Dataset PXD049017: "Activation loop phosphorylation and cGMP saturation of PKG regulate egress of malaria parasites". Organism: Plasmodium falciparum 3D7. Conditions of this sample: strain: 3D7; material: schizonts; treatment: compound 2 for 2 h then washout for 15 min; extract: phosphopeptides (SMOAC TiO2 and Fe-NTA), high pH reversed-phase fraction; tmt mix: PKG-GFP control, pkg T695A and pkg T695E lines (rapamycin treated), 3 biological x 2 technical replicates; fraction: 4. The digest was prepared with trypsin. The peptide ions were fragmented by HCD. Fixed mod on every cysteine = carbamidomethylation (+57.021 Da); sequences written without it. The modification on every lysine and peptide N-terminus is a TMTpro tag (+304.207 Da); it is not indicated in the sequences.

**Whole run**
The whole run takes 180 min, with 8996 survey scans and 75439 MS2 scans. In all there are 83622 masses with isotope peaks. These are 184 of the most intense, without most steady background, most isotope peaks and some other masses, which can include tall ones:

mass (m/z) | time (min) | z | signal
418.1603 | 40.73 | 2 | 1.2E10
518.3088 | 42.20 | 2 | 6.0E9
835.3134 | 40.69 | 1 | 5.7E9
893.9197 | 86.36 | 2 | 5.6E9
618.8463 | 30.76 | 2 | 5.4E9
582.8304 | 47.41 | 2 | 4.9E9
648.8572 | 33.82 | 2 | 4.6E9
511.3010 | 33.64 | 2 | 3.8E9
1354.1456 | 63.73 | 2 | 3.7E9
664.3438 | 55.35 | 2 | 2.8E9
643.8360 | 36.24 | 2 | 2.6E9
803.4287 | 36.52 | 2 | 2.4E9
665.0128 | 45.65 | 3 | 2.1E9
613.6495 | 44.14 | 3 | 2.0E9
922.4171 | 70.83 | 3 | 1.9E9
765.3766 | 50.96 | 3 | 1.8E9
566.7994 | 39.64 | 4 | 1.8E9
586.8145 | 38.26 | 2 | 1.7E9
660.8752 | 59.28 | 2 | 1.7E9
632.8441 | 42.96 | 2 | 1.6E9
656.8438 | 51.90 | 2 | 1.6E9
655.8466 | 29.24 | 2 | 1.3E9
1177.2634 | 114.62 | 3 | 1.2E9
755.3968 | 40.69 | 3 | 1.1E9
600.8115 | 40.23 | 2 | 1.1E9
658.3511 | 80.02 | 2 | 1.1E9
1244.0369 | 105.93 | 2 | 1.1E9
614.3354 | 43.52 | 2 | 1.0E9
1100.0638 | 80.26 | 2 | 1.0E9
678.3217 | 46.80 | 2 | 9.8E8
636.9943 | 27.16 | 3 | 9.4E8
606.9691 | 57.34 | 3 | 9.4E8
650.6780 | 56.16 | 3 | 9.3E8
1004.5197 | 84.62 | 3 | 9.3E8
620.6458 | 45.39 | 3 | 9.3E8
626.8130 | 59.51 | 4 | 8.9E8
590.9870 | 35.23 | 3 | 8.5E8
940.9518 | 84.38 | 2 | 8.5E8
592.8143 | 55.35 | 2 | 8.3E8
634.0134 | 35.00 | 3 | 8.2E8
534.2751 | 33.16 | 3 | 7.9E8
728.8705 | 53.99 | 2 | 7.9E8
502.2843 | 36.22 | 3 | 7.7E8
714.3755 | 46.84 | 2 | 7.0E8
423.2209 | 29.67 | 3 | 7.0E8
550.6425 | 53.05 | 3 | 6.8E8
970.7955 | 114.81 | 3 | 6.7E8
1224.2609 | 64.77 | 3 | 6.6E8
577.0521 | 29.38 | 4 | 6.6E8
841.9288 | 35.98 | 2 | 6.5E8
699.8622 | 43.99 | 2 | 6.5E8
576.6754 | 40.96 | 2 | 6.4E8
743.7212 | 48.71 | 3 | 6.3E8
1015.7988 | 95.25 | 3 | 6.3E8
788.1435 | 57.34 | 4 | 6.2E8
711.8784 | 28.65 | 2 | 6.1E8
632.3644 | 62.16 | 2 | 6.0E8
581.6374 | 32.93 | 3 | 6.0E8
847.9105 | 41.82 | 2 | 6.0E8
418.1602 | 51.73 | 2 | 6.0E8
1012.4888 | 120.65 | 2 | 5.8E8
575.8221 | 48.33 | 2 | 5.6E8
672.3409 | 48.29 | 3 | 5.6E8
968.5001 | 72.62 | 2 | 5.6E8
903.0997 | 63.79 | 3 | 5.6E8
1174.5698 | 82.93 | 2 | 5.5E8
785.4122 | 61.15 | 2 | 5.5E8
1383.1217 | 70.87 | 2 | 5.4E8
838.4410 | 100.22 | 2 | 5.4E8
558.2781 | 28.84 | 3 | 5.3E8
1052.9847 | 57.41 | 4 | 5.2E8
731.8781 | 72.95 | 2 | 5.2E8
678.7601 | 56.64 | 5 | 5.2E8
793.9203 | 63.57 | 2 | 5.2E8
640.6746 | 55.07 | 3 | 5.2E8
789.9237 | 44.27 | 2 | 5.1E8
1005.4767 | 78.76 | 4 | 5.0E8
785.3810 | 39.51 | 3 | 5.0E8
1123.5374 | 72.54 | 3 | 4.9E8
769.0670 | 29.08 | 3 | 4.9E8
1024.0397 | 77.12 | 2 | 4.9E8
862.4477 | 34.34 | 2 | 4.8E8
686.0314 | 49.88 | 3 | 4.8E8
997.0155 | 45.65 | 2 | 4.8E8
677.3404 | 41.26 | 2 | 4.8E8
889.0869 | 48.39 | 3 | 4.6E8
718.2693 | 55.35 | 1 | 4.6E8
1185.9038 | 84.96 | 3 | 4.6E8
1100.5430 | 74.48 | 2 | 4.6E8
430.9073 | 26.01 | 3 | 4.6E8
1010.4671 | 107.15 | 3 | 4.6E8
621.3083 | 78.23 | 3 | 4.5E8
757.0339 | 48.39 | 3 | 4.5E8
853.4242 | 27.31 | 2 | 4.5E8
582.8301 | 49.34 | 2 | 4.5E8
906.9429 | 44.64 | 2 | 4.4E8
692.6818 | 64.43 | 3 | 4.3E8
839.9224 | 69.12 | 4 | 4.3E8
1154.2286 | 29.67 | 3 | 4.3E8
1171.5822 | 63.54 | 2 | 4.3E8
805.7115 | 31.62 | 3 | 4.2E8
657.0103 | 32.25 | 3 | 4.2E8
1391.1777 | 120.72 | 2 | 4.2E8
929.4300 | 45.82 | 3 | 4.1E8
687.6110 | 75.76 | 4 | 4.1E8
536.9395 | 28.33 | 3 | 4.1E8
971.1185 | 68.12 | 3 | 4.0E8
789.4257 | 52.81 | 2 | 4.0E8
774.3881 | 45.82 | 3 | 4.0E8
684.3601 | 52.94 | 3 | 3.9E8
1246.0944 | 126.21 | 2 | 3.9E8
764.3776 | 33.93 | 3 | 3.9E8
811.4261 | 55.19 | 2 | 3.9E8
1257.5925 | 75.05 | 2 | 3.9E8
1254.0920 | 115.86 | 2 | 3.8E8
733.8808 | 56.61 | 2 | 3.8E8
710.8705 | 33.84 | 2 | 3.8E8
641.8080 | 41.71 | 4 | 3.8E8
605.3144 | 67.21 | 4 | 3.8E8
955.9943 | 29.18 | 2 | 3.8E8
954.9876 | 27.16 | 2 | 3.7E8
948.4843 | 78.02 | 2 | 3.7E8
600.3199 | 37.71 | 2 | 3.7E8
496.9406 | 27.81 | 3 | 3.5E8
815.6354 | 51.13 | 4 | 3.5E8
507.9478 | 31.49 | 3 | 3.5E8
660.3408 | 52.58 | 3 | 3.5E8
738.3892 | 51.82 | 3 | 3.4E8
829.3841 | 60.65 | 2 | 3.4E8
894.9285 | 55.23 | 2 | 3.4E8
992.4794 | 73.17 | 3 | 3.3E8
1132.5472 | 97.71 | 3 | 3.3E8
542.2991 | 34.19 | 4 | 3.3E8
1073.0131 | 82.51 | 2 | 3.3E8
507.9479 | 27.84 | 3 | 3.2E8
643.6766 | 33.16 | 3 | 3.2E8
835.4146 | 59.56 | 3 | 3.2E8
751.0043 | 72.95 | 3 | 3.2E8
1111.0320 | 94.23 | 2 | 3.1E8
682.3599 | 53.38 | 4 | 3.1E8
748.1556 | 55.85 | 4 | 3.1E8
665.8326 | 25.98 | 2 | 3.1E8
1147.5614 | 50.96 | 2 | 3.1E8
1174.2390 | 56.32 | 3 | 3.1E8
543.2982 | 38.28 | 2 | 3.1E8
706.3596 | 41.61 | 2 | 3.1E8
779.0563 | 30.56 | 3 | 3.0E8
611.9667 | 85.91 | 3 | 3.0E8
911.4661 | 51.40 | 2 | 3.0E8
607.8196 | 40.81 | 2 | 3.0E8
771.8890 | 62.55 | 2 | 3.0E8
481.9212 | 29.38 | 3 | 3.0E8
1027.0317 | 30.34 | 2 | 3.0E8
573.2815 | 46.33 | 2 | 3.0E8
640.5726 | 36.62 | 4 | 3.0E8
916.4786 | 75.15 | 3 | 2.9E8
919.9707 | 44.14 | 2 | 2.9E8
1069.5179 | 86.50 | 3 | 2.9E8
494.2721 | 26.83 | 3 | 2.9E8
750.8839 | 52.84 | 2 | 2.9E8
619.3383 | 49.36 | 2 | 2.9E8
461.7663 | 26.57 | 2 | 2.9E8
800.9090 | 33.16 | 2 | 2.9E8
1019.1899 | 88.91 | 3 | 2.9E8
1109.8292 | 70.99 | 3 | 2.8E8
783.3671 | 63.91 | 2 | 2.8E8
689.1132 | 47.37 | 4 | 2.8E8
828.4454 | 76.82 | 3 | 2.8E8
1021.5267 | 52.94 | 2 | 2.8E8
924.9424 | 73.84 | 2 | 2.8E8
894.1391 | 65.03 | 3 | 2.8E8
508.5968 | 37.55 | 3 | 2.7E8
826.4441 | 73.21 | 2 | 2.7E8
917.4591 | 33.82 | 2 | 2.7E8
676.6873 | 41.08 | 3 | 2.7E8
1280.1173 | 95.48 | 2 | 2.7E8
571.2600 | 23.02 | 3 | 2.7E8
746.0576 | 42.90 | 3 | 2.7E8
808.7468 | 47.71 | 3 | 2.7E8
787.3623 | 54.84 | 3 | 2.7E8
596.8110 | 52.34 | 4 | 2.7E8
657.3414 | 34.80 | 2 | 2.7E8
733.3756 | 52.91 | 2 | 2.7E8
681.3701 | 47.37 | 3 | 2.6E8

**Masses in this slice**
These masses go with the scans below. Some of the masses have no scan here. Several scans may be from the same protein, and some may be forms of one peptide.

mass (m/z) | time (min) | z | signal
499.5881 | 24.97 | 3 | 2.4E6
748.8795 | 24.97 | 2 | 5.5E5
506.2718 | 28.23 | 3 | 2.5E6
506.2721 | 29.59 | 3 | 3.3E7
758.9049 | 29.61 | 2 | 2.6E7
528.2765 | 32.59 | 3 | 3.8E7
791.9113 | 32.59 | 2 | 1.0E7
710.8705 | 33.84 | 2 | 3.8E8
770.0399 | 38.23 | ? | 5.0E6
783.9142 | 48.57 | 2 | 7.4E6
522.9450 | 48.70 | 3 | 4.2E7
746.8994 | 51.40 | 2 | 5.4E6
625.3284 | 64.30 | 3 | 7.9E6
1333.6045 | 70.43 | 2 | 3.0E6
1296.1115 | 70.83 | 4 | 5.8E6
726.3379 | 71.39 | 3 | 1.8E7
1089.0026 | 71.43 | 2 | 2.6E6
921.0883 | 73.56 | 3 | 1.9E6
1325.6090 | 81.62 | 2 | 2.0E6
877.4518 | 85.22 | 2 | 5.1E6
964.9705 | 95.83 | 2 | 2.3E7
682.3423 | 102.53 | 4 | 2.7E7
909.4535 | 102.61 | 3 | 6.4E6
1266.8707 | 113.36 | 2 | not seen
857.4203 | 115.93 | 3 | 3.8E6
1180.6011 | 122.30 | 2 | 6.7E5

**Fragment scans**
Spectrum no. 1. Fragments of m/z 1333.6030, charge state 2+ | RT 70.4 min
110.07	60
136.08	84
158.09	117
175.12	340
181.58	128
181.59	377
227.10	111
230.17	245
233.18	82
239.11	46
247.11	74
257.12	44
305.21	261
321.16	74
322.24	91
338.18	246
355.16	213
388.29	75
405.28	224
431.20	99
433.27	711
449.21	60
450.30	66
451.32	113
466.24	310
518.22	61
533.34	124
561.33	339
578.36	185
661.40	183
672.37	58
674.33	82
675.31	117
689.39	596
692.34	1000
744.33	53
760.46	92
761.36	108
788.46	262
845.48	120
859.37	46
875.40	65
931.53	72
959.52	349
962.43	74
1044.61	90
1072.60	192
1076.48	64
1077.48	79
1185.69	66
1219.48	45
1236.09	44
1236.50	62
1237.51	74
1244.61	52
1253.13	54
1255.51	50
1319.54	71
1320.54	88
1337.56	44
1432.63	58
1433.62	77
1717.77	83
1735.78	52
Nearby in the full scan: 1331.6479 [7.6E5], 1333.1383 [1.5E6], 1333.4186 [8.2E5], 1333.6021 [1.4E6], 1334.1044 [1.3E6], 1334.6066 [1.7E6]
Fragment matches: 175.12 (y1); 338.18 (y2); 466.24 (y3); 692.34 (y5); 433.27 (b1); 561.33 (b2); 689.39 (b3); 788.46 (b4); 845.48 (b5); 959.52 (b6); 1072.60 (b7); 1185.69 (b8); 158.09 (y1-NH3); 321.16 (y2-NH3); 449.21 (y3-NH3); 674.33 (y5-H2O); 675.31 (y5-NH3); 761.36 (y6-H3PO4); 875.40 (y7-H3PO4); 962.43 (y8-H3PO4); 1076.48 (y9-H3PO4); 1236.50 (y10-H3PO4); 672.37 (b3-NH3); 405.28 (a1); 533.34 (a2); 661.40 (a3); 760.46 (a4); 931.53 (a6); 1044.61 (a7); 227.10 (internal-PE); 257.12 (internal-QQ); 355.16 (internal-PEQ); 518.22 (internal-PEQY); 136.08 (imm Y); 305.21 (cleaved tag); 1077.48 (y9-H3PO4 iso1); 1237.51 (y10-H3PO4 iso1)
Match: QQQVGNIIM(+15.99)CNSNS(+79.97)PEQYR, probability 0.99
Source protein: tRNA (guanine(37)-N(1))-methyltransferase (PFI0700c, C0H537)

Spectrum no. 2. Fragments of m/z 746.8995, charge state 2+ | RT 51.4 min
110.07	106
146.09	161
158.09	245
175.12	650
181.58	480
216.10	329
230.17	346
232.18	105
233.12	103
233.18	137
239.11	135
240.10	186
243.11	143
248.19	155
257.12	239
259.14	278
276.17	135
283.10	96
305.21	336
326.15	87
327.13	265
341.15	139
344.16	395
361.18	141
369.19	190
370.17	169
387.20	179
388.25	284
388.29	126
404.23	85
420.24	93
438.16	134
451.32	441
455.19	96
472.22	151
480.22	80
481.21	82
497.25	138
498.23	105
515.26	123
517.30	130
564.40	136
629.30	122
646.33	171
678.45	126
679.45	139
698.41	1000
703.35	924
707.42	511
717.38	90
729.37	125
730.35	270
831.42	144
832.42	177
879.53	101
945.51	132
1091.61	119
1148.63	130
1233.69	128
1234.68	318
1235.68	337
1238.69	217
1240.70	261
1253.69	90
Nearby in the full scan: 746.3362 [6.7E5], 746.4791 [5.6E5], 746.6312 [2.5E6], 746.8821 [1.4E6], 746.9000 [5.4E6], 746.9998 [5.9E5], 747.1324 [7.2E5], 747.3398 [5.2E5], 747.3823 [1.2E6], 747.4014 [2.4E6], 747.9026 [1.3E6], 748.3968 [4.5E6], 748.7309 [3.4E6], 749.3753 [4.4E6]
Fragment matches: 451.32 (y1); 564.40 (y2); 678.45 (y3); 517.30 (b2-H3PO4); 717.38 (b4-H3PO4); 831.42 (b5-H3PO4); 305.21 (cleaved tag)
Match: T(+79.97)EAENIK, probability 0.90
Source protein: Nuclear segregation protein (PF3D7_0617200, C6KT13)

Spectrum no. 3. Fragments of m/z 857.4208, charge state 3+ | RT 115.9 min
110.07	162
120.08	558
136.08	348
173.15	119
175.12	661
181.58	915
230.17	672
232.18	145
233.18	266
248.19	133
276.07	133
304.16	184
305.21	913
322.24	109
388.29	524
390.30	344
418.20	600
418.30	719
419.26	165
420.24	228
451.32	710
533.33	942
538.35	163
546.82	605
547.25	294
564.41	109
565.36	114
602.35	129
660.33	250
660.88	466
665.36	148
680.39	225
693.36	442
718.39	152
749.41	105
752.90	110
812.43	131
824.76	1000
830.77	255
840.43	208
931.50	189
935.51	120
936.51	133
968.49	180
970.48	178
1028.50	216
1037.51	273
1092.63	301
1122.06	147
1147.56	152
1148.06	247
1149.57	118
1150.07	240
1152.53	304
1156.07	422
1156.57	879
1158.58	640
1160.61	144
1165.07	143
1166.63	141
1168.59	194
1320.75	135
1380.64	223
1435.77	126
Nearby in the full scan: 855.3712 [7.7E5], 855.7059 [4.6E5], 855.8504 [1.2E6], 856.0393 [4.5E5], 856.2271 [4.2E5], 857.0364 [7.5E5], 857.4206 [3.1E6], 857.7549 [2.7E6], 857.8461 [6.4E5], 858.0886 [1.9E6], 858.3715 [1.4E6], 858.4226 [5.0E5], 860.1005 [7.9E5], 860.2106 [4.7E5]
Fragment matches: 175.12 (y1); 304.16 (y2); 418.20 (y3); 547.25 (y4); 660.33 (y5); 1092.63 (y6); 546.82 (y6²⁺); 1320.75 (y8); 660.88 (y8²⁺); 1435.77 (y9); 718.39 (y9²⁺); 418.30 (b1); 533.33 (b2); 693.36 (b3); 840.43 (b4); 968.49 (b5); 752.90 (y10-H3PO4²⁺); 970.48 (y13-H3PO4²⁺); 1037.51 (b6-H3PO4); 1152.53 (b7-H3PO4); 1380.64 (b9-H3PO4); 390.30 (a1); 665.36 (a3); 812.43 (a4); 824.76 (p-H3PO4³⁺); 276.07 (internal-DC); 120.08 (imm F); 305.21 (cleaved tag)
Match: IDCFQS(+79.97)DIDKLENER, probability 0.99
Source protein: Nuclear segregation protein (PF3D7_0617200, C6KT13)

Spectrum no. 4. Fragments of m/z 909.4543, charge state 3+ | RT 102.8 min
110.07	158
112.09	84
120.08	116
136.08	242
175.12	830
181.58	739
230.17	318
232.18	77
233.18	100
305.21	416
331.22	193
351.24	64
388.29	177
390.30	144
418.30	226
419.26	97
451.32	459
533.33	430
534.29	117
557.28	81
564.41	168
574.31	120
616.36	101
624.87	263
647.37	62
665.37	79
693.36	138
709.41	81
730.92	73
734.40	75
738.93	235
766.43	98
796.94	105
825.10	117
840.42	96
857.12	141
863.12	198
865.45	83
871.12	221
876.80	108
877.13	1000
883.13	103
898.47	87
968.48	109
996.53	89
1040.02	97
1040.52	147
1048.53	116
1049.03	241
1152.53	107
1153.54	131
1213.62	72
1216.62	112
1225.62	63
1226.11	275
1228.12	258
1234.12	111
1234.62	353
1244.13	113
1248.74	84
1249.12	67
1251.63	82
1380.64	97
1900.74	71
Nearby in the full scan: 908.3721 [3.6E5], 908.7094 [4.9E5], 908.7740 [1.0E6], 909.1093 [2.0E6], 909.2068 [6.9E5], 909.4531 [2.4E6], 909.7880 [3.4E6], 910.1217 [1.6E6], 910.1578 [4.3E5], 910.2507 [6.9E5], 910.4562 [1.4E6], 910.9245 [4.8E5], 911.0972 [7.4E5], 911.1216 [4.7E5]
Compared with scan 3, this peptide measures about 156.10 Da heavier. Recurring here: that scan's b1, b2, b3, b4, b5 and y1. Shifted by that mass, divided by the ion's charge: that scan's y3 to 574.31 (y4 here), y6 to 1248.74 (y7 here), y6²⁺ to 624.87 (y7²⁺ here), y8²⁺ to 738.93 (y9²⁺ here).
Fragment matches: 175.12 (y1); 331.22 (y2); 574.31 (y4); 1248.74 (y7); 624.87 (y7²⁺); 738.93 (y9²⁺); 418.30 (b1); 533.33 (b2); 693.36 (b3); 840.42 (b4); 968.48 (b5); 557.28 (y4-NH3); 616.36 (y7-NH3²⁺); 1048.53 (y14-H3PO4²⁺); 1152.53 (b7-H3PO4); 1380.64 (b9-H3PO4); 390.30 (a1); 665.37 (a3); 876.80 (p-H3PO4³⁺); 112.09 (imm R-NH3); 120.08 (imm F); 305.21 (cleaved tag); 1049.03 (y14-H3PO4²⁺ iso1); 1153.54 (b7-H3PO4 iso1)
Match: IDCFQS(+79.97)DIDKLENERR, probability 0.99
Source protein: Nuclear segregation protein (PF3D7_0617200, C6KT13)

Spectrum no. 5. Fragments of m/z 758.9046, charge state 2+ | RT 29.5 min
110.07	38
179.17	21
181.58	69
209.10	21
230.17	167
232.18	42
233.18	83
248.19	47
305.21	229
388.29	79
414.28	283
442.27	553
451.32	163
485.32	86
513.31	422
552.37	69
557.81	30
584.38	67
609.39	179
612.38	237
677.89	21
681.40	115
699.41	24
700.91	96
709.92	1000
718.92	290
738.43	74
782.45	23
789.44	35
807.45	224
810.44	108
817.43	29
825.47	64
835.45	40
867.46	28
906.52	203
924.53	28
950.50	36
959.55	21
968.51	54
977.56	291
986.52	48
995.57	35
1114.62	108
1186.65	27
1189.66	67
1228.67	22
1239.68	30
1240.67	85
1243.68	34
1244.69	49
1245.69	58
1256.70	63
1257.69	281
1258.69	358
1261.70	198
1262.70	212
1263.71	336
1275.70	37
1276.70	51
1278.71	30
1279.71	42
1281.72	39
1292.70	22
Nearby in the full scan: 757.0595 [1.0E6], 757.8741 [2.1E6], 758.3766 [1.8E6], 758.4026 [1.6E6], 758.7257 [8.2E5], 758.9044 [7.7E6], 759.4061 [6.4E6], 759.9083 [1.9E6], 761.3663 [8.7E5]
Fragment matches: 451.32 (y1); 552.37 (y2); 609.39 (y3); 738.43 (y4); 442.27 (b1); 513.31 (b2); 612.38 (b3); 807.45 (y5-H3PO4); 906.52 (y6-H3PO4); 977.56 (y7-H3PO4); 681.40 (b4-H3PO4); 810.44 (b5-H3PO4); 867.46 (b6-H3PO4); 968.51 (b7-H3PO4); 414.28 (a1); 485.32 (a2); 584.38 (a3); 709.92 (p-H3PO4²⁺); 110.07 (imm H); 305.21 (cleaved tag)
Match: HAVS(+79.97)EGTK, probability 0.99
Source protein: Histone H2B (PF3D7_1105100, Q8IIV1)

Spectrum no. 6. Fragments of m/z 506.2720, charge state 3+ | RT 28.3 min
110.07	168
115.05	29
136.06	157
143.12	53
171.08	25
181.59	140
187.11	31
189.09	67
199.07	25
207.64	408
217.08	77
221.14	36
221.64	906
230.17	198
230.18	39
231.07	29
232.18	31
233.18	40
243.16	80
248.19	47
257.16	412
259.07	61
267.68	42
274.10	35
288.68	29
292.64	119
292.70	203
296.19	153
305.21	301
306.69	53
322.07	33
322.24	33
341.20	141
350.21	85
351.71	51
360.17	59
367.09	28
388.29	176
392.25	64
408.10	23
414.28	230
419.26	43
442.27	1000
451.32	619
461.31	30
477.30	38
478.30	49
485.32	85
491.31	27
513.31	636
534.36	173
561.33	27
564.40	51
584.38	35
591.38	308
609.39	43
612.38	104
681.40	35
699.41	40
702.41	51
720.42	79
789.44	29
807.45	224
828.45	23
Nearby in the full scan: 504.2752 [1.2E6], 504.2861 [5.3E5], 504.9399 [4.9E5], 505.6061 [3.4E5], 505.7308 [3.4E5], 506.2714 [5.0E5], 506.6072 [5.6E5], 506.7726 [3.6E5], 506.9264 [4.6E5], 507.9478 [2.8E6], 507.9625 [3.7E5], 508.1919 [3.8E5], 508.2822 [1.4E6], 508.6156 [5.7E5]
The same neutral mass as scan 5, in a different charge state. A modification may sit on another residue here, which would move the fragments between the two sites. Shared peaks include that scan's b1, b2, b3 and y1.
Fragment matches: 451.32 (y1); 442.27 (b1); 221.64 (b1²⁺); 513.31 (b2); 257.16 (b2²⁺); 612.38 (b3); 306.69 (b3²⁺); 699.41 (b4); 350.21 (b4²⁺); 828.45 (b5); 534.36 (y2-H3PO4); 267.68 (y2-H3PO4²⁺); 591.38 (y3-H3PO4); 296.19 (y3-H3PO4²⁺); 720.42 (y4-H3PO4); 807.45 (y5-H3PO4); 681.40 (b4-H2O); 341.20 (b4-H2O²⁺); 414.28 (a1); 485.32 (a2); 584.38 (a3); 187.11 (internal-VS); 189.09 (internal-SE-CO); 199.07 (internal-SE-H2O); 217.08 (internal-SE); 274.10 (internal-SEG); 110.07 (imm H); 305.21 (cleaved tag)
Match: HAVSEGT(+79.97)K, probability 0.99
Source protein: Histone H2B (PF3D7_1105100, Q8IIV1)

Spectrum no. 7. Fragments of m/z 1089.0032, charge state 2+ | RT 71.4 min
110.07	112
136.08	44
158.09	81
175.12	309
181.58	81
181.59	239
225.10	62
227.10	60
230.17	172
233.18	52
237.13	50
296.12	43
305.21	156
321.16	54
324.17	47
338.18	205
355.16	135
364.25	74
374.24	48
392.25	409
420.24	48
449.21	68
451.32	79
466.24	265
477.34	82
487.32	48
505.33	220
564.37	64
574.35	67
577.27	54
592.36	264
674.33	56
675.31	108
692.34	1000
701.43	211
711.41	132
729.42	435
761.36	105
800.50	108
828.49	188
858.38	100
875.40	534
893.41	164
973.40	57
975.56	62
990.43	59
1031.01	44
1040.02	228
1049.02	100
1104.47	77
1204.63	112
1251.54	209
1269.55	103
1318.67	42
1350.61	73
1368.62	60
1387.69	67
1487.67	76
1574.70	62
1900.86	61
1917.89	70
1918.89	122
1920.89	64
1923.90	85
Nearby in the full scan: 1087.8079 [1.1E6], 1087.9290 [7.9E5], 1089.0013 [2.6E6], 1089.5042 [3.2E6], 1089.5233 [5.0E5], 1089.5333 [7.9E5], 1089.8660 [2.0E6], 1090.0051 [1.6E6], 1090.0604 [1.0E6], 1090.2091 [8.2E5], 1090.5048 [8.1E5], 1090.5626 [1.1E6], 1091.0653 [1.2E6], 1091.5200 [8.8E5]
Fragment matches: 175.12 (y1); 338.18 (y2); 466.24 (y3); 692.34 (y5); 392.25 (b1); 505.33 (b2); 592.36 (b3); 729.42 (b4); 828.49 (b5); 975.56 (b6); 1204.63 (b8); 1318.67 (b9); 158.09 (y1-NH3); 321.16 (y2-NH3); 449.21 (y3-NH3); 577.27 (y4-H2O); 674.33 (y5-H2O); 675.31 (y5-NH3); 761.36 (y6-H3PO4); 875.40 (y7-H3PO4); 990.43 (y8-H3PO4); 1104.47 (y9-H3PO4); 1251.54 (y10-H3PO4); 1350.61 (y11-H3PO4); 1487.67 (y12-H3PO4); 1574.70 (y13-H3PO4); 487.32 (b2-H2O); 574.35 (b3-H2O); 711.41 (b4-H2O); 1387.69 (b10-H3PO4); 364.25 (a1); 477.34 (a2); 564.37 (a3); 701.43 (a4); 800.50 (a5); 1040.02 (p-H3PO4²⁺); 225.10 (internal-SH); 227.10 (internal-PE); 237.13 (internal-HV); 324.17 (internal-SHV); 355.16 (internal-PEQ); 110.07 (imm H); 136.08 (imm Y); 305.21 (cleaved tag)
Match: SLSHVFNDNS(+79.97)PEQYR, probability 0.99
Source protein: tRNA (guanine(37)-N(1))-methyltransferase (PFI0700c, C0H537)

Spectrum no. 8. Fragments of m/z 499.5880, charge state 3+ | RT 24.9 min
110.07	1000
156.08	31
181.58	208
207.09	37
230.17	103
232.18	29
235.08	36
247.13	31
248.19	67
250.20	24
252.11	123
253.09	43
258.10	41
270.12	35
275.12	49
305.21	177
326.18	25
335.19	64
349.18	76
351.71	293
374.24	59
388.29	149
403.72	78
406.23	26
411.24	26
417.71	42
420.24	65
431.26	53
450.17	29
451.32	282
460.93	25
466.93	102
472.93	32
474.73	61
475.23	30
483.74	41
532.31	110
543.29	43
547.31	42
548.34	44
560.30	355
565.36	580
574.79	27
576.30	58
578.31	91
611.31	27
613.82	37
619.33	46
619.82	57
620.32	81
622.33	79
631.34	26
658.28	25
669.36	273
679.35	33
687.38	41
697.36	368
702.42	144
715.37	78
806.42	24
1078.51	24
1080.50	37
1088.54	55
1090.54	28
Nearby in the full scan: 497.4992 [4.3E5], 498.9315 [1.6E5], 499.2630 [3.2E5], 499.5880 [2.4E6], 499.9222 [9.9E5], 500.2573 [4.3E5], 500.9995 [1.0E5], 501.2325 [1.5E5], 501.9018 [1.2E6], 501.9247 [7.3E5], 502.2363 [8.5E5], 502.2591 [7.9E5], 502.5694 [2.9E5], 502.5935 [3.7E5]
Fragment matches: 451.32 (y1); 565.36 (y2); 702.42 (y3); 351.71 (y3²⁺); 420.24 (y4²⁺); 658.28 (b3); 548.34 (y2-NH3); 431.26 (b2-H3PO4); 560.30 (b3-H3PO4); 697.36 (b4-H3PO4); 349.18 (b4-H3PO4²⁺); 417.71 (b5-H3PO4²⁺); 474.73 (b6-H3PO4²⁺); 466.93 (p-H3PO4³⁺); 247.13 (internal-HH-CO); 252.11 (internal-HN); 275.12 (internal-HH); 110.07 (imm H); 305.21 (cleaved tag)
Match: S(+79.97)GEHHNK, probability 0.99
Source protein: Nuclear segregation protein (PF3D7_0617200, C6KT13)

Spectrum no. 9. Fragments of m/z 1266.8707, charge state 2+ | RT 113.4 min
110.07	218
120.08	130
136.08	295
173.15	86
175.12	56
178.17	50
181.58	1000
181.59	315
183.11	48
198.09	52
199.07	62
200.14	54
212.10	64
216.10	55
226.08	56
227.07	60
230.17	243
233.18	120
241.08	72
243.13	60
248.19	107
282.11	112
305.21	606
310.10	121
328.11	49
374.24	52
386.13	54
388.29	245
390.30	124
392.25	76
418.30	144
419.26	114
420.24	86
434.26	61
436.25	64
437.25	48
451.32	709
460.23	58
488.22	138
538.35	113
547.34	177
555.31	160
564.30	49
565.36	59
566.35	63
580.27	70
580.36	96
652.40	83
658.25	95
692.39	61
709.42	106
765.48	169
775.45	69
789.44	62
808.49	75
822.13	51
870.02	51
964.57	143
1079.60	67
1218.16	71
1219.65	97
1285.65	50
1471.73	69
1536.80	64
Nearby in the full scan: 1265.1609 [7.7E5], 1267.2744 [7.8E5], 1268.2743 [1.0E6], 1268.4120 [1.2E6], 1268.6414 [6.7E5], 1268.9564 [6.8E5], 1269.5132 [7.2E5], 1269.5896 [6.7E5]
Fragment matches: no ion series assigned
Match: no confident match

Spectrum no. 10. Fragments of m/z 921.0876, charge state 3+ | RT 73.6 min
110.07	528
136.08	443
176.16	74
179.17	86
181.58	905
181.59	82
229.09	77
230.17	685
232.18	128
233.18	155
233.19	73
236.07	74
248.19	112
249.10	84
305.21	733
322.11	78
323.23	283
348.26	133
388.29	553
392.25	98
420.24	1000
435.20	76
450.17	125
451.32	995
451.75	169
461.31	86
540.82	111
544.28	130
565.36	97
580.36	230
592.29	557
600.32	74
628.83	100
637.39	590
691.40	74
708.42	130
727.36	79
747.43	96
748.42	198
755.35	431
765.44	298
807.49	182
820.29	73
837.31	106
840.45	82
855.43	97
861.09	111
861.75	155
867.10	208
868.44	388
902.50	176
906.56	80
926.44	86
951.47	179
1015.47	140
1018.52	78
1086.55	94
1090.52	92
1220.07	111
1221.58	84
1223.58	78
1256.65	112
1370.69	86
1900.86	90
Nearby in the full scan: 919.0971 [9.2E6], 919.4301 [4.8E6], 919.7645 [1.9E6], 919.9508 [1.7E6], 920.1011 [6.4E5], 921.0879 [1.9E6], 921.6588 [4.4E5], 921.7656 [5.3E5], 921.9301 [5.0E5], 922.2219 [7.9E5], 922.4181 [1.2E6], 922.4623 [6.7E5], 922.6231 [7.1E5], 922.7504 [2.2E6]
Fragment matches: no ion series assigned
Match: unassigned

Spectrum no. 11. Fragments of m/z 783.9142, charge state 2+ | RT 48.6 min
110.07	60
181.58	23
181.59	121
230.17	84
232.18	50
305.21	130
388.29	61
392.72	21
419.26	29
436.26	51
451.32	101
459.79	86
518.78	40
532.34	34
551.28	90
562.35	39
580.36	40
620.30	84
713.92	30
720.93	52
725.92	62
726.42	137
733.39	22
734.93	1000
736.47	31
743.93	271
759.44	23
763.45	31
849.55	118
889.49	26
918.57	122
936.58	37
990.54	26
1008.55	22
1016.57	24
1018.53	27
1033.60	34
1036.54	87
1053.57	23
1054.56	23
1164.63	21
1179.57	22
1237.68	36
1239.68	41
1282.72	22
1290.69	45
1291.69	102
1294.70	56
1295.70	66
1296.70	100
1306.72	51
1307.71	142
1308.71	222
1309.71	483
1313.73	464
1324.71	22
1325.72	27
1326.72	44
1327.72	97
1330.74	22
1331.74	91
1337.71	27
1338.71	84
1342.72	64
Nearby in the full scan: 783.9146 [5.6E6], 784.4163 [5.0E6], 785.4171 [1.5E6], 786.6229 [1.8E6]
Fragment matches: 451.32 (y1); 580.36 (y2); 736.47 (y3); 849.55 (y4); 436.26 (b1); 551.28 (b2); 562.35 (y2-H2O); 918.57 (y5-H3PO4); 459.79 (y5-H3PO4²⁺); 1033.60 (y6-H3PO4); 620.30 (b3-H3PO4); 733.39 (b4-H3PO4); 889.49 (b5-H3PO4); 1018.53 (b6-H3PO4); 734.93 (p-H3PO4²⁺); 305.21 (cleaved tag)
Match: MDS(+79.97)IREK, probability 0.99
Source protein: Nuclear segregation protein (PF3D7_0617200, C6KT13)

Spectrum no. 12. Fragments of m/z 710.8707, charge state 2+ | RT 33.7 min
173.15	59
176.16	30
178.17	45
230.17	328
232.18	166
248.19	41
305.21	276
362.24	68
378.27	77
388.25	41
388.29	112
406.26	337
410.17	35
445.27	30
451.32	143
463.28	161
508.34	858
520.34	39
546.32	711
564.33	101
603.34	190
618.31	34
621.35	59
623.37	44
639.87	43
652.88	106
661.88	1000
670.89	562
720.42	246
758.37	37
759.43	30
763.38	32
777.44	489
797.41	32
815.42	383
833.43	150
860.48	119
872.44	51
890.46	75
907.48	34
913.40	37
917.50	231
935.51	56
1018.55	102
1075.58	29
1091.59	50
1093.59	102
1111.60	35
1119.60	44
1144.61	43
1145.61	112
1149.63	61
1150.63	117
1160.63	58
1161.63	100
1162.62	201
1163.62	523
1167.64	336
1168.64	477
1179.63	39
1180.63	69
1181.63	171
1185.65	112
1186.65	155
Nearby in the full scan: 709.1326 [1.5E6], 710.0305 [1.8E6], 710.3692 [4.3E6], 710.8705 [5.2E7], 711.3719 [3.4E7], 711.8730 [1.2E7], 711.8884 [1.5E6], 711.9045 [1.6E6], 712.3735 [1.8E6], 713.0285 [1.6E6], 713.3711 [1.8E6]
Fragment matches: 451.32 (y1); 508.34 (y2); 623.37 (y3); 720.42 (y4); 777.44 (y5); 406.26 (b1); 463.28 (b2); 913.40 (b6); 759.43 (y5-H2O); 860.48 (y6-H3PO4); 917.50 (y7-H3PO4); 445.27 (b2-H2O); 546.32 (b3-H3PO4); 603.34 (b4-H3PO4); 815.42 (b6-H3PO4); 872.44 (b7-H3PO4); 378.27 (a1); 661.88 (p-H3PO4²⁺); 305.21 (cleaved tag)
Match: TGT(+79.97)GPDGK, probability 0.99
Source protein: Histone H2B (PF3D7_1105100, Q8IIV1)

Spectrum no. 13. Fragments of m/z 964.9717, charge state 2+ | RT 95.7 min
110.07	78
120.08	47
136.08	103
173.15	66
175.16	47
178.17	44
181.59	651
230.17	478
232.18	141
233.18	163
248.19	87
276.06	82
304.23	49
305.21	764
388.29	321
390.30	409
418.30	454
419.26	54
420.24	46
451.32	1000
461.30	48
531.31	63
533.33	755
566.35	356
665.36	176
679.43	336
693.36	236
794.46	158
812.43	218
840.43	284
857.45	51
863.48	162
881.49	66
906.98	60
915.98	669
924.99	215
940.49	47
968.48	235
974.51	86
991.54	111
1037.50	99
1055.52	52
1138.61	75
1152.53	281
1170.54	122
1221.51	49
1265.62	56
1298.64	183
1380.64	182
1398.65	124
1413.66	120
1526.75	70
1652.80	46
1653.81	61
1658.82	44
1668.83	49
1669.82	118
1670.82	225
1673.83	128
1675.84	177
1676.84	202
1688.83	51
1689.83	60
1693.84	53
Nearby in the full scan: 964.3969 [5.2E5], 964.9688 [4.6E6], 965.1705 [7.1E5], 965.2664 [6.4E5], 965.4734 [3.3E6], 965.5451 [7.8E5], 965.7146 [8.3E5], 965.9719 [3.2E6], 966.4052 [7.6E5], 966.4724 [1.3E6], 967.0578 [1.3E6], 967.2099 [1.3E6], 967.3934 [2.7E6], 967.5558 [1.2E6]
Relative to scan 3, this peptide measures about 641.31 Da lighter. The peaks in common include that scan's b1, b2, b3, b4 and b5. Shifted by that mass: that scan's y6 to 451.32 (y1 here), y8 to 679.43 (y3 here), y9 to 794.46 (y4 here).
Fragment matches: 451.32 (y1); 566.35 (y2); 679.43 (y3); 794.46 (y4); 418.30 (b1); 533.33 (b2); 693.36 (b3); 840.43 (b4); 968.48 (b5); 863.48 (y5-H3PO4); 991.54 (y6-H3PO4); 1138.61 (y7-H3PO4); 1298.64 (y8-H3PO4); 1413.66 (y9-H3PO4); 1037.50 (b6-H3PO4); 1152.53 (b7-H3PO4); 1265.62 (b8-H3PO4); 1380.64 (b9-H3PO4); 390.30 (a1); 665.36 (a3); 812.43 (a4); 940.49 (a5); 915.98 (p-H3PO4²⁺); 276.06 (internal-DC); 120.08 (imm F); 305.21 (cleaved tag)
Match: IDCFQS(+79.97)DIDK, probability 0.99
Source protein: Nuclear segregation protein (PF3D7_0617200, C6KT13)

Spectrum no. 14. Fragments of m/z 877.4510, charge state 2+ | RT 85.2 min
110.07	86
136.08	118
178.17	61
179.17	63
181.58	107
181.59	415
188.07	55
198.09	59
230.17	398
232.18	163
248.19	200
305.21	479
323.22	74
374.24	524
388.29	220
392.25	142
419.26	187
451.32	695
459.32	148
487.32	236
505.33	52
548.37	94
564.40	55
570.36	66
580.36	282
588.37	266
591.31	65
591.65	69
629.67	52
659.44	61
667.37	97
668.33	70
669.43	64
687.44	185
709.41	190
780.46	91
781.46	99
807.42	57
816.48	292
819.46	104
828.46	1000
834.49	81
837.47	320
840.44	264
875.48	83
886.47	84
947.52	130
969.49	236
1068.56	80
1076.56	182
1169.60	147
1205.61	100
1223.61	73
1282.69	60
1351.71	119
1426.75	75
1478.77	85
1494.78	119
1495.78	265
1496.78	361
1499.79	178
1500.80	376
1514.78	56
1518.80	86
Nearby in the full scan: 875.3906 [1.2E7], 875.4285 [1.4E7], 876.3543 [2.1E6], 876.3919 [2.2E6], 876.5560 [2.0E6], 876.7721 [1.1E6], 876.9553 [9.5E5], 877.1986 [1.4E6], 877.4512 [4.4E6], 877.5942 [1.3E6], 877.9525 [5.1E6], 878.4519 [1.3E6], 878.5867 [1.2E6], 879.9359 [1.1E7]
Fragment matches: 451.32 (y1); 580.36 (y2); 709.41 (y3); 840.44 (y4); 969.49 (y5); 1068.56 (y6); 1169.60 (y7); 1282.69 (y8); 487.32 (b2-H3PO4); 588.37 (b3-H3PO4); 668.33 (b3-H2O); 687.44 (b4-H3PO4); 816.48 (b5-H3PO4); 947.52 (b6-H3PO4); 1076.56 (b7-H3PO4); 1205.61 (b8-H3PO4); 828.46 (p-H3PO4²⁺); 305.21 (cleaved tag)
Match: S(+79.97)ITVEMEEK, probability 0.95
Source protein: Nuclear segregation protein (PF3D7_0617200, C6KT13)

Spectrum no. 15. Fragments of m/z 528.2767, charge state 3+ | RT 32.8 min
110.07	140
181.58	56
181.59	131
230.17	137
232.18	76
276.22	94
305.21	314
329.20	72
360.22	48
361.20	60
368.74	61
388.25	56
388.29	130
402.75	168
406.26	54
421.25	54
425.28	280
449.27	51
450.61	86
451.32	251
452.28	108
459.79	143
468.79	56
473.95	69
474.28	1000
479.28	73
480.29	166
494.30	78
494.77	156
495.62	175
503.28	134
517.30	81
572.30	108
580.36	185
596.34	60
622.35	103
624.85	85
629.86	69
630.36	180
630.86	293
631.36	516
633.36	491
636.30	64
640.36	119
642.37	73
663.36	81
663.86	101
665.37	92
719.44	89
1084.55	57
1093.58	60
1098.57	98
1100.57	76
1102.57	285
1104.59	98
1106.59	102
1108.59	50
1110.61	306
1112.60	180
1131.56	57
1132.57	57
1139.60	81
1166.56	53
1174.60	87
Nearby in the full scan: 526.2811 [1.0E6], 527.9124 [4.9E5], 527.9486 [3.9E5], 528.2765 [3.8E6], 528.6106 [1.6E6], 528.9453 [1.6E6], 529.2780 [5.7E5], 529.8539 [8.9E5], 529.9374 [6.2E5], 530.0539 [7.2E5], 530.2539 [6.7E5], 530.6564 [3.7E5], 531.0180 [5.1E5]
Fragment matches: 451.32 (y1); 580.36 (y2); 368.74 (y3²⁺); 425.28 (y4²⁺); 1131.56 (y6); 719.44 (y3-NH3); 360.22 (y3-NH3²⁺); 459.79 (y5-H3PO4²⁺); 517.30 (y6-H3PO4²⁺); 503.28 (b2-CH4SO); 636.30 (b3-H3PO4); 495.62 (p-H3PO4³⁺); 305.21 (cleaved tag); 1132.57 (y6 iso1)
Match: M(+15.99)DS(+79.97)IREK, probability 0.99
Source protein: Nuclear segregation protein (PF3D7_0617200, C6KT13)

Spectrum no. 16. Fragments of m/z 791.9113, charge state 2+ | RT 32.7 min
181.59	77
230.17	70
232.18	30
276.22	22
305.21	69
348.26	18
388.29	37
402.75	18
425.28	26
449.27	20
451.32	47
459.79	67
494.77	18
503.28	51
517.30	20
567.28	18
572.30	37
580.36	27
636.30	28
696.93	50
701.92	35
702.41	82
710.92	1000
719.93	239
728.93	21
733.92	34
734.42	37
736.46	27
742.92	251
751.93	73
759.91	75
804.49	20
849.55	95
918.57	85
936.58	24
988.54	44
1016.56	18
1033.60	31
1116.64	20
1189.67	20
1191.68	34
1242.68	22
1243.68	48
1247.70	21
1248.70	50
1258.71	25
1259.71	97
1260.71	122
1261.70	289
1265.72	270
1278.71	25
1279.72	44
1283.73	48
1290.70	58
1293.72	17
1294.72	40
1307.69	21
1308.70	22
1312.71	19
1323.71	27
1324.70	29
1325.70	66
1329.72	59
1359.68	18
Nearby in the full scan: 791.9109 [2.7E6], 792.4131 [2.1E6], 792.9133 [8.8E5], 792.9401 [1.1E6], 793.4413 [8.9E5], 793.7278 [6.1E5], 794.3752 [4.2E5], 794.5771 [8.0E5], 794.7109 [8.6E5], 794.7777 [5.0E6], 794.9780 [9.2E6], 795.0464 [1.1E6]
Same neutral mass as scan 15, at another charge and at about the same time. The peaks in common include that scan's y1, y2 and y4²⁺.
Fragment matches: 451.32 (y1); 580.36 (y2); 736.46 (y3); 849.55 (y4); 425.28 (y4²⁺); 567.28 (b2); 918.57 (y5-H3PO4); 459.79 (y5-H3PO4²⁺); 1033.60 (y6-H3PO4); 517.30 (y6-H3PO4²⁺); 503.28 (b2-CH4SO); 636.30 (b3-H3PO4); 742.92 (p-H3PO4²⁺); 759.91 (p-CH4SO²⁺); 305.21 (cleaved tag)
Match: M(+15.99)DS(+79.97)IREK, probability 0.99
Source protein: Nuclear segregation protein (PF3D7_0617200, C6KT13)

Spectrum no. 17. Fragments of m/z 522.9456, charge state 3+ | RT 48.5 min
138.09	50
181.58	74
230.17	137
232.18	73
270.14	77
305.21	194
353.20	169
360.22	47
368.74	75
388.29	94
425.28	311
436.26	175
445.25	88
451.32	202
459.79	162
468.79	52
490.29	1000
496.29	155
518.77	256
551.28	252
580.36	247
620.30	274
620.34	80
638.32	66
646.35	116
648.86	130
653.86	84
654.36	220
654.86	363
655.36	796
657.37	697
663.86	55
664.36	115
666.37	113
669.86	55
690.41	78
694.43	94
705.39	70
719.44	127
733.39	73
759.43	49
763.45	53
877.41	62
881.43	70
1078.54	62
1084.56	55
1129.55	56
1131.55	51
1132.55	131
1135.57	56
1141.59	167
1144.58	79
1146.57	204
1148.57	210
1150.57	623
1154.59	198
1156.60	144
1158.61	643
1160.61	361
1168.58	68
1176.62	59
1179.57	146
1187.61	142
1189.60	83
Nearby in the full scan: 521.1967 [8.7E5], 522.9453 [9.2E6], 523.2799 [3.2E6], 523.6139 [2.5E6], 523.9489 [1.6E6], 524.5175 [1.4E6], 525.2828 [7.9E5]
The same neutral mass as scan 11, in a different charge state and at about the same time. Recurring here: scan 11's b1, b2, y1 and y2.
Fragment matches: 451.32 (y1); 580.36 (y2); 368.74 (y3²⁺); 425.28 (y4²⁺); 436.26 (b1); 551.28 (b2); 719.44 (y3-NH3); 360.22 (y3-NH3²⁺); 459.79 (y5-H3PO4²⁺); 620.30 (b3-H3PO4); 733.39 (b4-H3PO4); 445.25 (b5-H3PO4²⁺); 490.29 (p-H3PO4³⁺); 305.21 (cleaved tag)
Match: MDS(+79.97)IREK, probability 0.99
Source protein: Nuclear segregation protein (PF3D7_0617200, C6KT13)

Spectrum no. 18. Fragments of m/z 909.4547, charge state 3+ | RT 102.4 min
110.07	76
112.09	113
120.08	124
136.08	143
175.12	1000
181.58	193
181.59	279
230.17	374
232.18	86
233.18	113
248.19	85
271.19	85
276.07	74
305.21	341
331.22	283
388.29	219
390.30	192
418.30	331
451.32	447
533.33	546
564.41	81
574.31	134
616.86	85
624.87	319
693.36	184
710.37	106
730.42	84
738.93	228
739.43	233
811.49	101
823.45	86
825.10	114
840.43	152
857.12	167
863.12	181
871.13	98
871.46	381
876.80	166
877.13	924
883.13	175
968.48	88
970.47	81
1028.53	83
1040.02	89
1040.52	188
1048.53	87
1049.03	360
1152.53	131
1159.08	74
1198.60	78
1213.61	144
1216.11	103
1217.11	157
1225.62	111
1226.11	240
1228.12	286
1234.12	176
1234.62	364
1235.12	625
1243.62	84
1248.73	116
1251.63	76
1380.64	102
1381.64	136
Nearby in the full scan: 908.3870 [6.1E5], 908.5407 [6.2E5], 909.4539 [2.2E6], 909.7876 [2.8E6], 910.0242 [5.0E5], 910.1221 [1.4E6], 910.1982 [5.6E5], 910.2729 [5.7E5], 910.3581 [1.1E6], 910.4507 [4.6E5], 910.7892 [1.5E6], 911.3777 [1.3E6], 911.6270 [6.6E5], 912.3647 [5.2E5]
Same precursor as scan 4 and at about the same time. Recurring here: scan 4's b4, b5, y1, y2, y4, y7, y7²⁺ and y9²⁺.
Fragment matches: 175.12 (y1); 331.22 (y2); 574.31 (y4); 1248.73 (y7); 624.87 (y7²⁺); 738.93 (y9²⁺); 418.30 (b1); 533.33 (b2); 693.36 (b3); 840.43 (b4); 968.48 (b5); 730.42 (y9-NH3²⁺); 1048.53 (y14-H3PO4²⁺); 1152.53 (b7-H3PO4); 1380.64 (b9-H3PO4); 390.30 (a1); 876.80 (p-H3PO4³⁺); 112.09 (imm R-NH3); 120.08 (imm F); 305.21 (cleaved tag); 739.43 (y9²⁺ iso1); 1381.64 (b9-H3PO4 iso1)
Match: IDCFQS(+79.97)DIDKLENERR, probability 0.99
Source protein: Nuclear segregation protein (PF3D7_0617200, C6KT13)

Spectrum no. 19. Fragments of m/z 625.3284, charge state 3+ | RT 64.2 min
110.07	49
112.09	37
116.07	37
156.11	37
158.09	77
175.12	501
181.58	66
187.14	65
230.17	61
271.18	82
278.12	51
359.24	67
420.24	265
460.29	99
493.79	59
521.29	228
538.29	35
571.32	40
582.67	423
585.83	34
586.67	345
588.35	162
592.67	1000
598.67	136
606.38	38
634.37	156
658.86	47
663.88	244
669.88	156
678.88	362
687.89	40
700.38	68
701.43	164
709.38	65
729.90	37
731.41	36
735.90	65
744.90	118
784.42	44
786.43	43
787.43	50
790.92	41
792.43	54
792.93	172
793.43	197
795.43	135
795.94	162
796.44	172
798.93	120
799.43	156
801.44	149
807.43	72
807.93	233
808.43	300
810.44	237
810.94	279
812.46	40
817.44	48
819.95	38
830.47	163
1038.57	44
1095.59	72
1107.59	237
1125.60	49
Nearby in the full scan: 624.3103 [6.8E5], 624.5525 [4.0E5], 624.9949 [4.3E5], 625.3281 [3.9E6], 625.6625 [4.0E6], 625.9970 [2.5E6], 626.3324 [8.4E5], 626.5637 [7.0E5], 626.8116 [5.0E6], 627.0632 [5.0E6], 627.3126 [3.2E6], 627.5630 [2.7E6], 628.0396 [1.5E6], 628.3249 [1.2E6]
Fragment matches: 175.12 (y1); 359.24 (y3); 460.29 (y4); 588.35 (y5); 701.43 (y6); 830.47 (y7); 493.79 (y8²⁺); 420.24 (b1); 521.29 (b2); 634.37 (b3); 158.09 (y1-NH3); 271.18 (y2-NH3); 571.32 (y5-NH3); 812.46 (y7-H2O); 678.88 (y12-H3PO4²⁺); 538.29 (b7-H3PO4²⁺); 658.86 (b9-H3PO4²⁺); 709.38 (b10-H3PO4²⁺); 744.90 (b11-H3PO4²⁺); 606.38 (a3); 592.67 (p-H3PO4³⁺); 112.09 (imm R-NH3)
Match: DTLSS(+79.97)REIQTAIR, probability 0.60; or DTLS(+79.97)SREIQTAIR, probability 0.35
Too few site-determining ions to place the modification firmly.
Source protein: Histone H2B (PF3D7_1105100, Q8IIV1)

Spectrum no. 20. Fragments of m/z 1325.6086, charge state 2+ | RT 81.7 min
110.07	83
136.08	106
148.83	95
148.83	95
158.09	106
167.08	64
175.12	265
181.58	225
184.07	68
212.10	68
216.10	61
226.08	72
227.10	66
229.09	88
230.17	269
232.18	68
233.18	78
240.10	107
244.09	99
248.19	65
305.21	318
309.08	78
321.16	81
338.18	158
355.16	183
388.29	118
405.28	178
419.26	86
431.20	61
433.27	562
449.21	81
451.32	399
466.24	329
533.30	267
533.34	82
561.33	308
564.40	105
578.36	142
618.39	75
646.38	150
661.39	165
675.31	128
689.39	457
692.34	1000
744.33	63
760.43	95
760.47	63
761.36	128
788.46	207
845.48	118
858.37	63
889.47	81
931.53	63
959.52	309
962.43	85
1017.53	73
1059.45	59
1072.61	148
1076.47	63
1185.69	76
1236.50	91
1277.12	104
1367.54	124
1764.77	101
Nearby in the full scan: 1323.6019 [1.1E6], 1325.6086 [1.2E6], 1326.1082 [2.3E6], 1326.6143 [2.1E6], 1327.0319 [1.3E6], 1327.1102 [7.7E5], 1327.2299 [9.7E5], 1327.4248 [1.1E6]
Against scan 1, the neutral mass is about 15.99 Da lighter. Shared peaks include that scan's b5, b6, b7, b8, y1, y2, y3 and y5.
Fragment matches: 175.12 (y1); 338.18 (y2); 466.24 (y3); 692.34 (y5); 433.27 (b1); 561.33 (b2); 689.39 (b3); 788.46 (b4); 845.48 (b5); 959.52 (b6); 1072.61 (b7); 1185.69 (b8); 158.09 (y1-NH3); 321.16 (y2-NH3); 449.21 (y3-NH3); 675.31 (y5-NH3); 761.36 (y6-H3PO4); 962.43 (y8-H3PO4); 1076.47 (y9-H3PO4); 1236.50 (y10-H3PO4); 1367.54 (y11-H3PO4); 1764.77 (y15-H3PO4); 405.28 (a1); 533.34 (a2); 661.39 (a3); 760.47 (a4); 931.53 (a6); 227.10 (internal-PE); 355.16 (internal-PEQ); 136.08 (imm Y); 305.21 (cleaved tag)
Match: QQQVGNIIMCNSNS(+79.97)PEQYR, probability 0.98
Source protein: tRNA (guanine(37)-N(1))-methyltransferase (PFI0700c, C0H537)

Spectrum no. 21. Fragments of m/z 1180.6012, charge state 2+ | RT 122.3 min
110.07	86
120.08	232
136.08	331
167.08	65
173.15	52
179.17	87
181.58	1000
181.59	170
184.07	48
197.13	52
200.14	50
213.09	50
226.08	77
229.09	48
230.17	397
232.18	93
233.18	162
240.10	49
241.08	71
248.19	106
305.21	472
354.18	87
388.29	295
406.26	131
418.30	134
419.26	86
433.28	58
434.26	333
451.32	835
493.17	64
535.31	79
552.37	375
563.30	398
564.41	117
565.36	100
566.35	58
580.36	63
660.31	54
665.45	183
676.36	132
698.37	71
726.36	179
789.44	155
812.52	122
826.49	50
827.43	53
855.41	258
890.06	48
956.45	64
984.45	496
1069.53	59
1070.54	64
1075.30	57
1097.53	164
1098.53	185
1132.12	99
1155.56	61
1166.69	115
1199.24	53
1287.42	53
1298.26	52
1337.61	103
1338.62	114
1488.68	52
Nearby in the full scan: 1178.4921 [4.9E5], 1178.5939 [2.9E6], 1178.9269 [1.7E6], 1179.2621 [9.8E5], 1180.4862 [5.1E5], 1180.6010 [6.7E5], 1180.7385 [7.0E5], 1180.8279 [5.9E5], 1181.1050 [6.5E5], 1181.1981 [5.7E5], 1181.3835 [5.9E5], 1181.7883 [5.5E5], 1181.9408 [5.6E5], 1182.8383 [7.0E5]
Fragment matches: 451.32 (y1); 552.37 (y2); 665.45 (y3); 812.52 (y4); 434.26 (b1); 563.30 (b2); 726.36 (b3); 855.41 (b4); 984.45 (b5); 1097.53 (b6); 1337.61 (b9-H3PO4); 406.26 (a1); 535.31 (a2); 698.37 (a3); 956.45 (a5); 120.08 (imm F); 136.08 (imm Y); 305.21 (cleaved tag); 1098.53 (b6 iso1); 1338.62 (b9-H3PO4 iso1)
Match: EEYEEIGS(+79.97)NIFLTK, probability 0.99
Source protein: Actin-like protein, putative (PF3D7_1110700, A0A143ZXR3)

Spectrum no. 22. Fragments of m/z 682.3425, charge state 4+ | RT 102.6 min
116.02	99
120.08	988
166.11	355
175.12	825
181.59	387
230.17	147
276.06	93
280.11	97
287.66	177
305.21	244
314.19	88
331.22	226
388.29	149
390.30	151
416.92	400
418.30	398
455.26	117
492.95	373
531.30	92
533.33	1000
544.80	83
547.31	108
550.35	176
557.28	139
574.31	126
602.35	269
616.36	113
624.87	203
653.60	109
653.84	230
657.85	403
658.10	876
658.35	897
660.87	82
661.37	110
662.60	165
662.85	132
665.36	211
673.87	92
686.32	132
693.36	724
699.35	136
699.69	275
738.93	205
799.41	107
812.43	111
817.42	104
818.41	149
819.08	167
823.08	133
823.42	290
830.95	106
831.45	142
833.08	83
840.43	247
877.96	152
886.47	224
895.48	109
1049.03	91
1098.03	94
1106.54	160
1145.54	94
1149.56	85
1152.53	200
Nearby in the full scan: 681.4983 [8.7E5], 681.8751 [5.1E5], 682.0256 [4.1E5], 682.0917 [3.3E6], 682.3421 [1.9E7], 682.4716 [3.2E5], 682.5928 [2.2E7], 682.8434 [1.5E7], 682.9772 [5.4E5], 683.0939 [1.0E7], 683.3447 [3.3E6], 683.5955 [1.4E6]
Same neutral mass as scan 4, at another charge and at about the same time. Shared peaks include that scan's b2, b3, b4, y1, y2, y4, y7²⁺ and y9²⁺.
Fragment matches: 175.12 (y1); 331.22 (y2); 166.11 (y2²⁺); 574.31 (y4); 287.66 (y4²⁺); 624.87 (y7²⁺); 416.92 (y7³⁺); 455.26 (y8³⁺); 738.93 (y9²⁺); 492.95 (y9³⁺); 531.30 (y10³⁺); 418.30 (b1); 533.33 (b2); 693.36 (b3); 840.43 (b4); 314.19 (y2-NH3); 557.28 (y4-NH3); 686.32 (y5-NH3); 799.41 (y6-NH3); 616.36 (y7-NH3²⁺); 673.87 (y8-NH3²⁺); 830.95 (y11-H3PO4²⁺); 1152.53 (b7-H3PO4); 390.30 (a1); 665.36 (a3); 812.43 (a4); 657.85 (p-H3PO4⁴⁺); 276.06 (internal-DC); 120.08 (imm F); 305.21 (cleaved tag); 658.10 (p-H3PO4⁴⁺ iso1); 658.35 (p-H3PO4⁴⁺ iso2); 831.45 (y11-H3PO4²⁺ iso1)
Match: IDCFQS(+79.97)DIDKLENERR, probability 0.99
Source protein: Nuclear segregation protein (PF3D7_0617200, C6KT13)

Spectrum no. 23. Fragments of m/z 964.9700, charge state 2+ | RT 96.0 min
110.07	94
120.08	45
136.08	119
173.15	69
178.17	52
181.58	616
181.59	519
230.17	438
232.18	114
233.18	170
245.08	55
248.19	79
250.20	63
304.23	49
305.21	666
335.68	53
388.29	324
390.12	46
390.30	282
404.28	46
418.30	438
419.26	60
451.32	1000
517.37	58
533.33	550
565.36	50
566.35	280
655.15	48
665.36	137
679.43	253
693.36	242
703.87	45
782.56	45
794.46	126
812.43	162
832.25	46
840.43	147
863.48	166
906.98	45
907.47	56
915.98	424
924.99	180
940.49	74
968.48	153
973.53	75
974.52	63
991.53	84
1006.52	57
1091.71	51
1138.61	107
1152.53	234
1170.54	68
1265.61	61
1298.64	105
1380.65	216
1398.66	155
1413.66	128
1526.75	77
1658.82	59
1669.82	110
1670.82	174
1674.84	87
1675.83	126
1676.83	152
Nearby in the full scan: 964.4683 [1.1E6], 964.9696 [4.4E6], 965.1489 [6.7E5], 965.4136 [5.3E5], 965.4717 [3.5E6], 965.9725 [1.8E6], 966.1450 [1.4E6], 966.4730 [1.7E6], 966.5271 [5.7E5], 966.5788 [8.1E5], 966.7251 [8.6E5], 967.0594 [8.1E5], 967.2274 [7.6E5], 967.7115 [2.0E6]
The same precursor as scan 13 and at about the same time. Shared peaks include that scan's b2, b3, b4, b5, y1, y2, y3 and y4.
Fragment matches: 451.32 (y1); 566.35 (y2); 679.43 (y3); 794.46 (y4); 418.30 (b1); 533.33 (b2); 693.36 (b3); 840.43 (b4); 968.48 (b5); 863.48 (y5-H3PO4); 991.53 (y6-H3PO4); 1138.61 (y7-H3PO4); 1298.64 (y8-H3PO4); 1413.66 (y9-H3PO4); 1152.53 (b7-H3PO4); 1265.61 (b8-H3PO4); 1380.65 (b9-H3PO4); 390.30 (a1); 665.36 (a3); 812.43 (a4); 940.49 (a5); 915.98 (p-H3PO4²⁺); 120.08 (imm F); 305.21 (cleaved tag)
Match: IDCFQS(+79.97)DIDK, probability 0.99
Source protein: Nuclear segregation protein (PF3D7_0617200, C6KT13)

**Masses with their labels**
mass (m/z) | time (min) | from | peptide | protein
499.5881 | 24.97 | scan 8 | S(+79.97)GEHHNK | Nuclear segregation protein (C6KT13)
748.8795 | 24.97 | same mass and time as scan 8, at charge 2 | S(+79.97)GEHHNK | Nuclear segregation protein (C6KT13)
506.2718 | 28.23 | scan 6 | HAVSEGT(+79.97)K | Histone H2B (Q8IIV1)
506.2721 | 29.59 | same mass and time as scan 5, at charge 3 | HAVS(+79.97)EGTK | Histone H2B (Q8IIV1)
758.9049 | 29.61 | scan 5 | HAVS(+79.97)EGTK | Histone H2B (Q8IIV1)
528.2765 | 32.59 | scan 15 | M(+15.99)DS(+79.97)IREK | Nuclear segregation protein (C6KT13)
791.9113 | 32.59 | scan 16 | M(+15.99)DS(+79.97)IREK | Nuclear segregation protein (C6KT13)
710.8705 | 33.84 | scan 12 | TGT(+79.97)GPDGK | Histone H2B (Q8IIV1)
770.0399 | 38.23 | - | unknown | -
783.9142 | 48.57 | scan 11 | MDS(+79.97)IREK | Nuclear segregation protein (C6KT13)
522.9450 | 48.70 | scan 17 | MDS(+79.97)IREK | Nuclear segregation protein (C6KT13)
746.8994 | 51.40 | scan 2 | T(+79.97)EAENIK | Nuclear segregation protein (C6KT13)
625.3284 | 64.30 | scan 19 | DTLSS(+79.97)REIQTAIR (site uncertain) | Histone H2B (Q8IIV1)
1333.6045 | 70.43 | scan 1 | QQQVGNIIM(+15.99)CNSNS(+79.97)PEQYR | PFI0700c
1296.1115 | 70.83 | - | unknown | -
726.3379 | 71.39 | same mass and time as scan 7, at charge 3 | SLSHVFNDNS(+79.97)PEQYR | PFI0700c
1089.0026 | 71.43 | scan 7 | SLSHVFNDNS(+79.97)PEQYR | PFI0700c
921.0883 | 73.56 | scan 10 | unknown | -
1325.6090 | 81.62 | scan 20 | QQQVGNIIMCNSNS(+79.97)PEQYR | PFI0700c
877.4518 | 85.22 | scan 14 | S(+79.97)ITVEMEEK | Nuclear segregation protein (C6KT13)
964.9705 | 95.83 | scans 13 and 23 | IDCFQS(+79.97)DIDK | Nuclear segregation protein (C6KT13)
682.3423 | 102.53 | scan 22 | IDCFQS(+79.97)DIDKLENERR | Nuclear segregation protein (C6KT13)
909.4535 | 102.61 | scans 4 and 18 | IDCFQS(+79.97)DIDKLENERR | Nuclear segregation protein (C6KT13)
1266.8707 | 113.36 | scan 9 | unknown | -
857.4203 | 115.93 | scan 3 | IDCFQS(+79.97)DIDKLENER | Nuclear segregation protein (C6KT13)
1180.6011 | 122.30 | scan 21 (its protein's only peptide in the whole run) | EEYEEIGS(+79.97)NIFLTK | Actin-like protein, putative (A0A143ZXR3) (rests on one peptide)

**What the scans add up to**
- Scans 1, 7 and 20: 2 peptides of tRNA (guanine(37)-N(1))-methyltransferase (PFI0700c, C0H537). These scans cover residues 211-225 and 230-248 of its 781 residues.
- Scans 2, 3, 4, 8, 11, 13, 14, 15, 16, 17, 18, 22 and 23: 7 peptides of Nuclear segregation protein (PF3D7_0617200, C6KT13). These scans cover residues 2-8, 63-78, 176-182, 234-242 and 431-437 of its 446 residues.
- Scans 5, 6, 12 and 19: 3 peptides of Histone H2B (PF3D7_1105100, Q8IIV1). These scans cover residues 12-19, 80-92 and 102-109 of its 117 residues.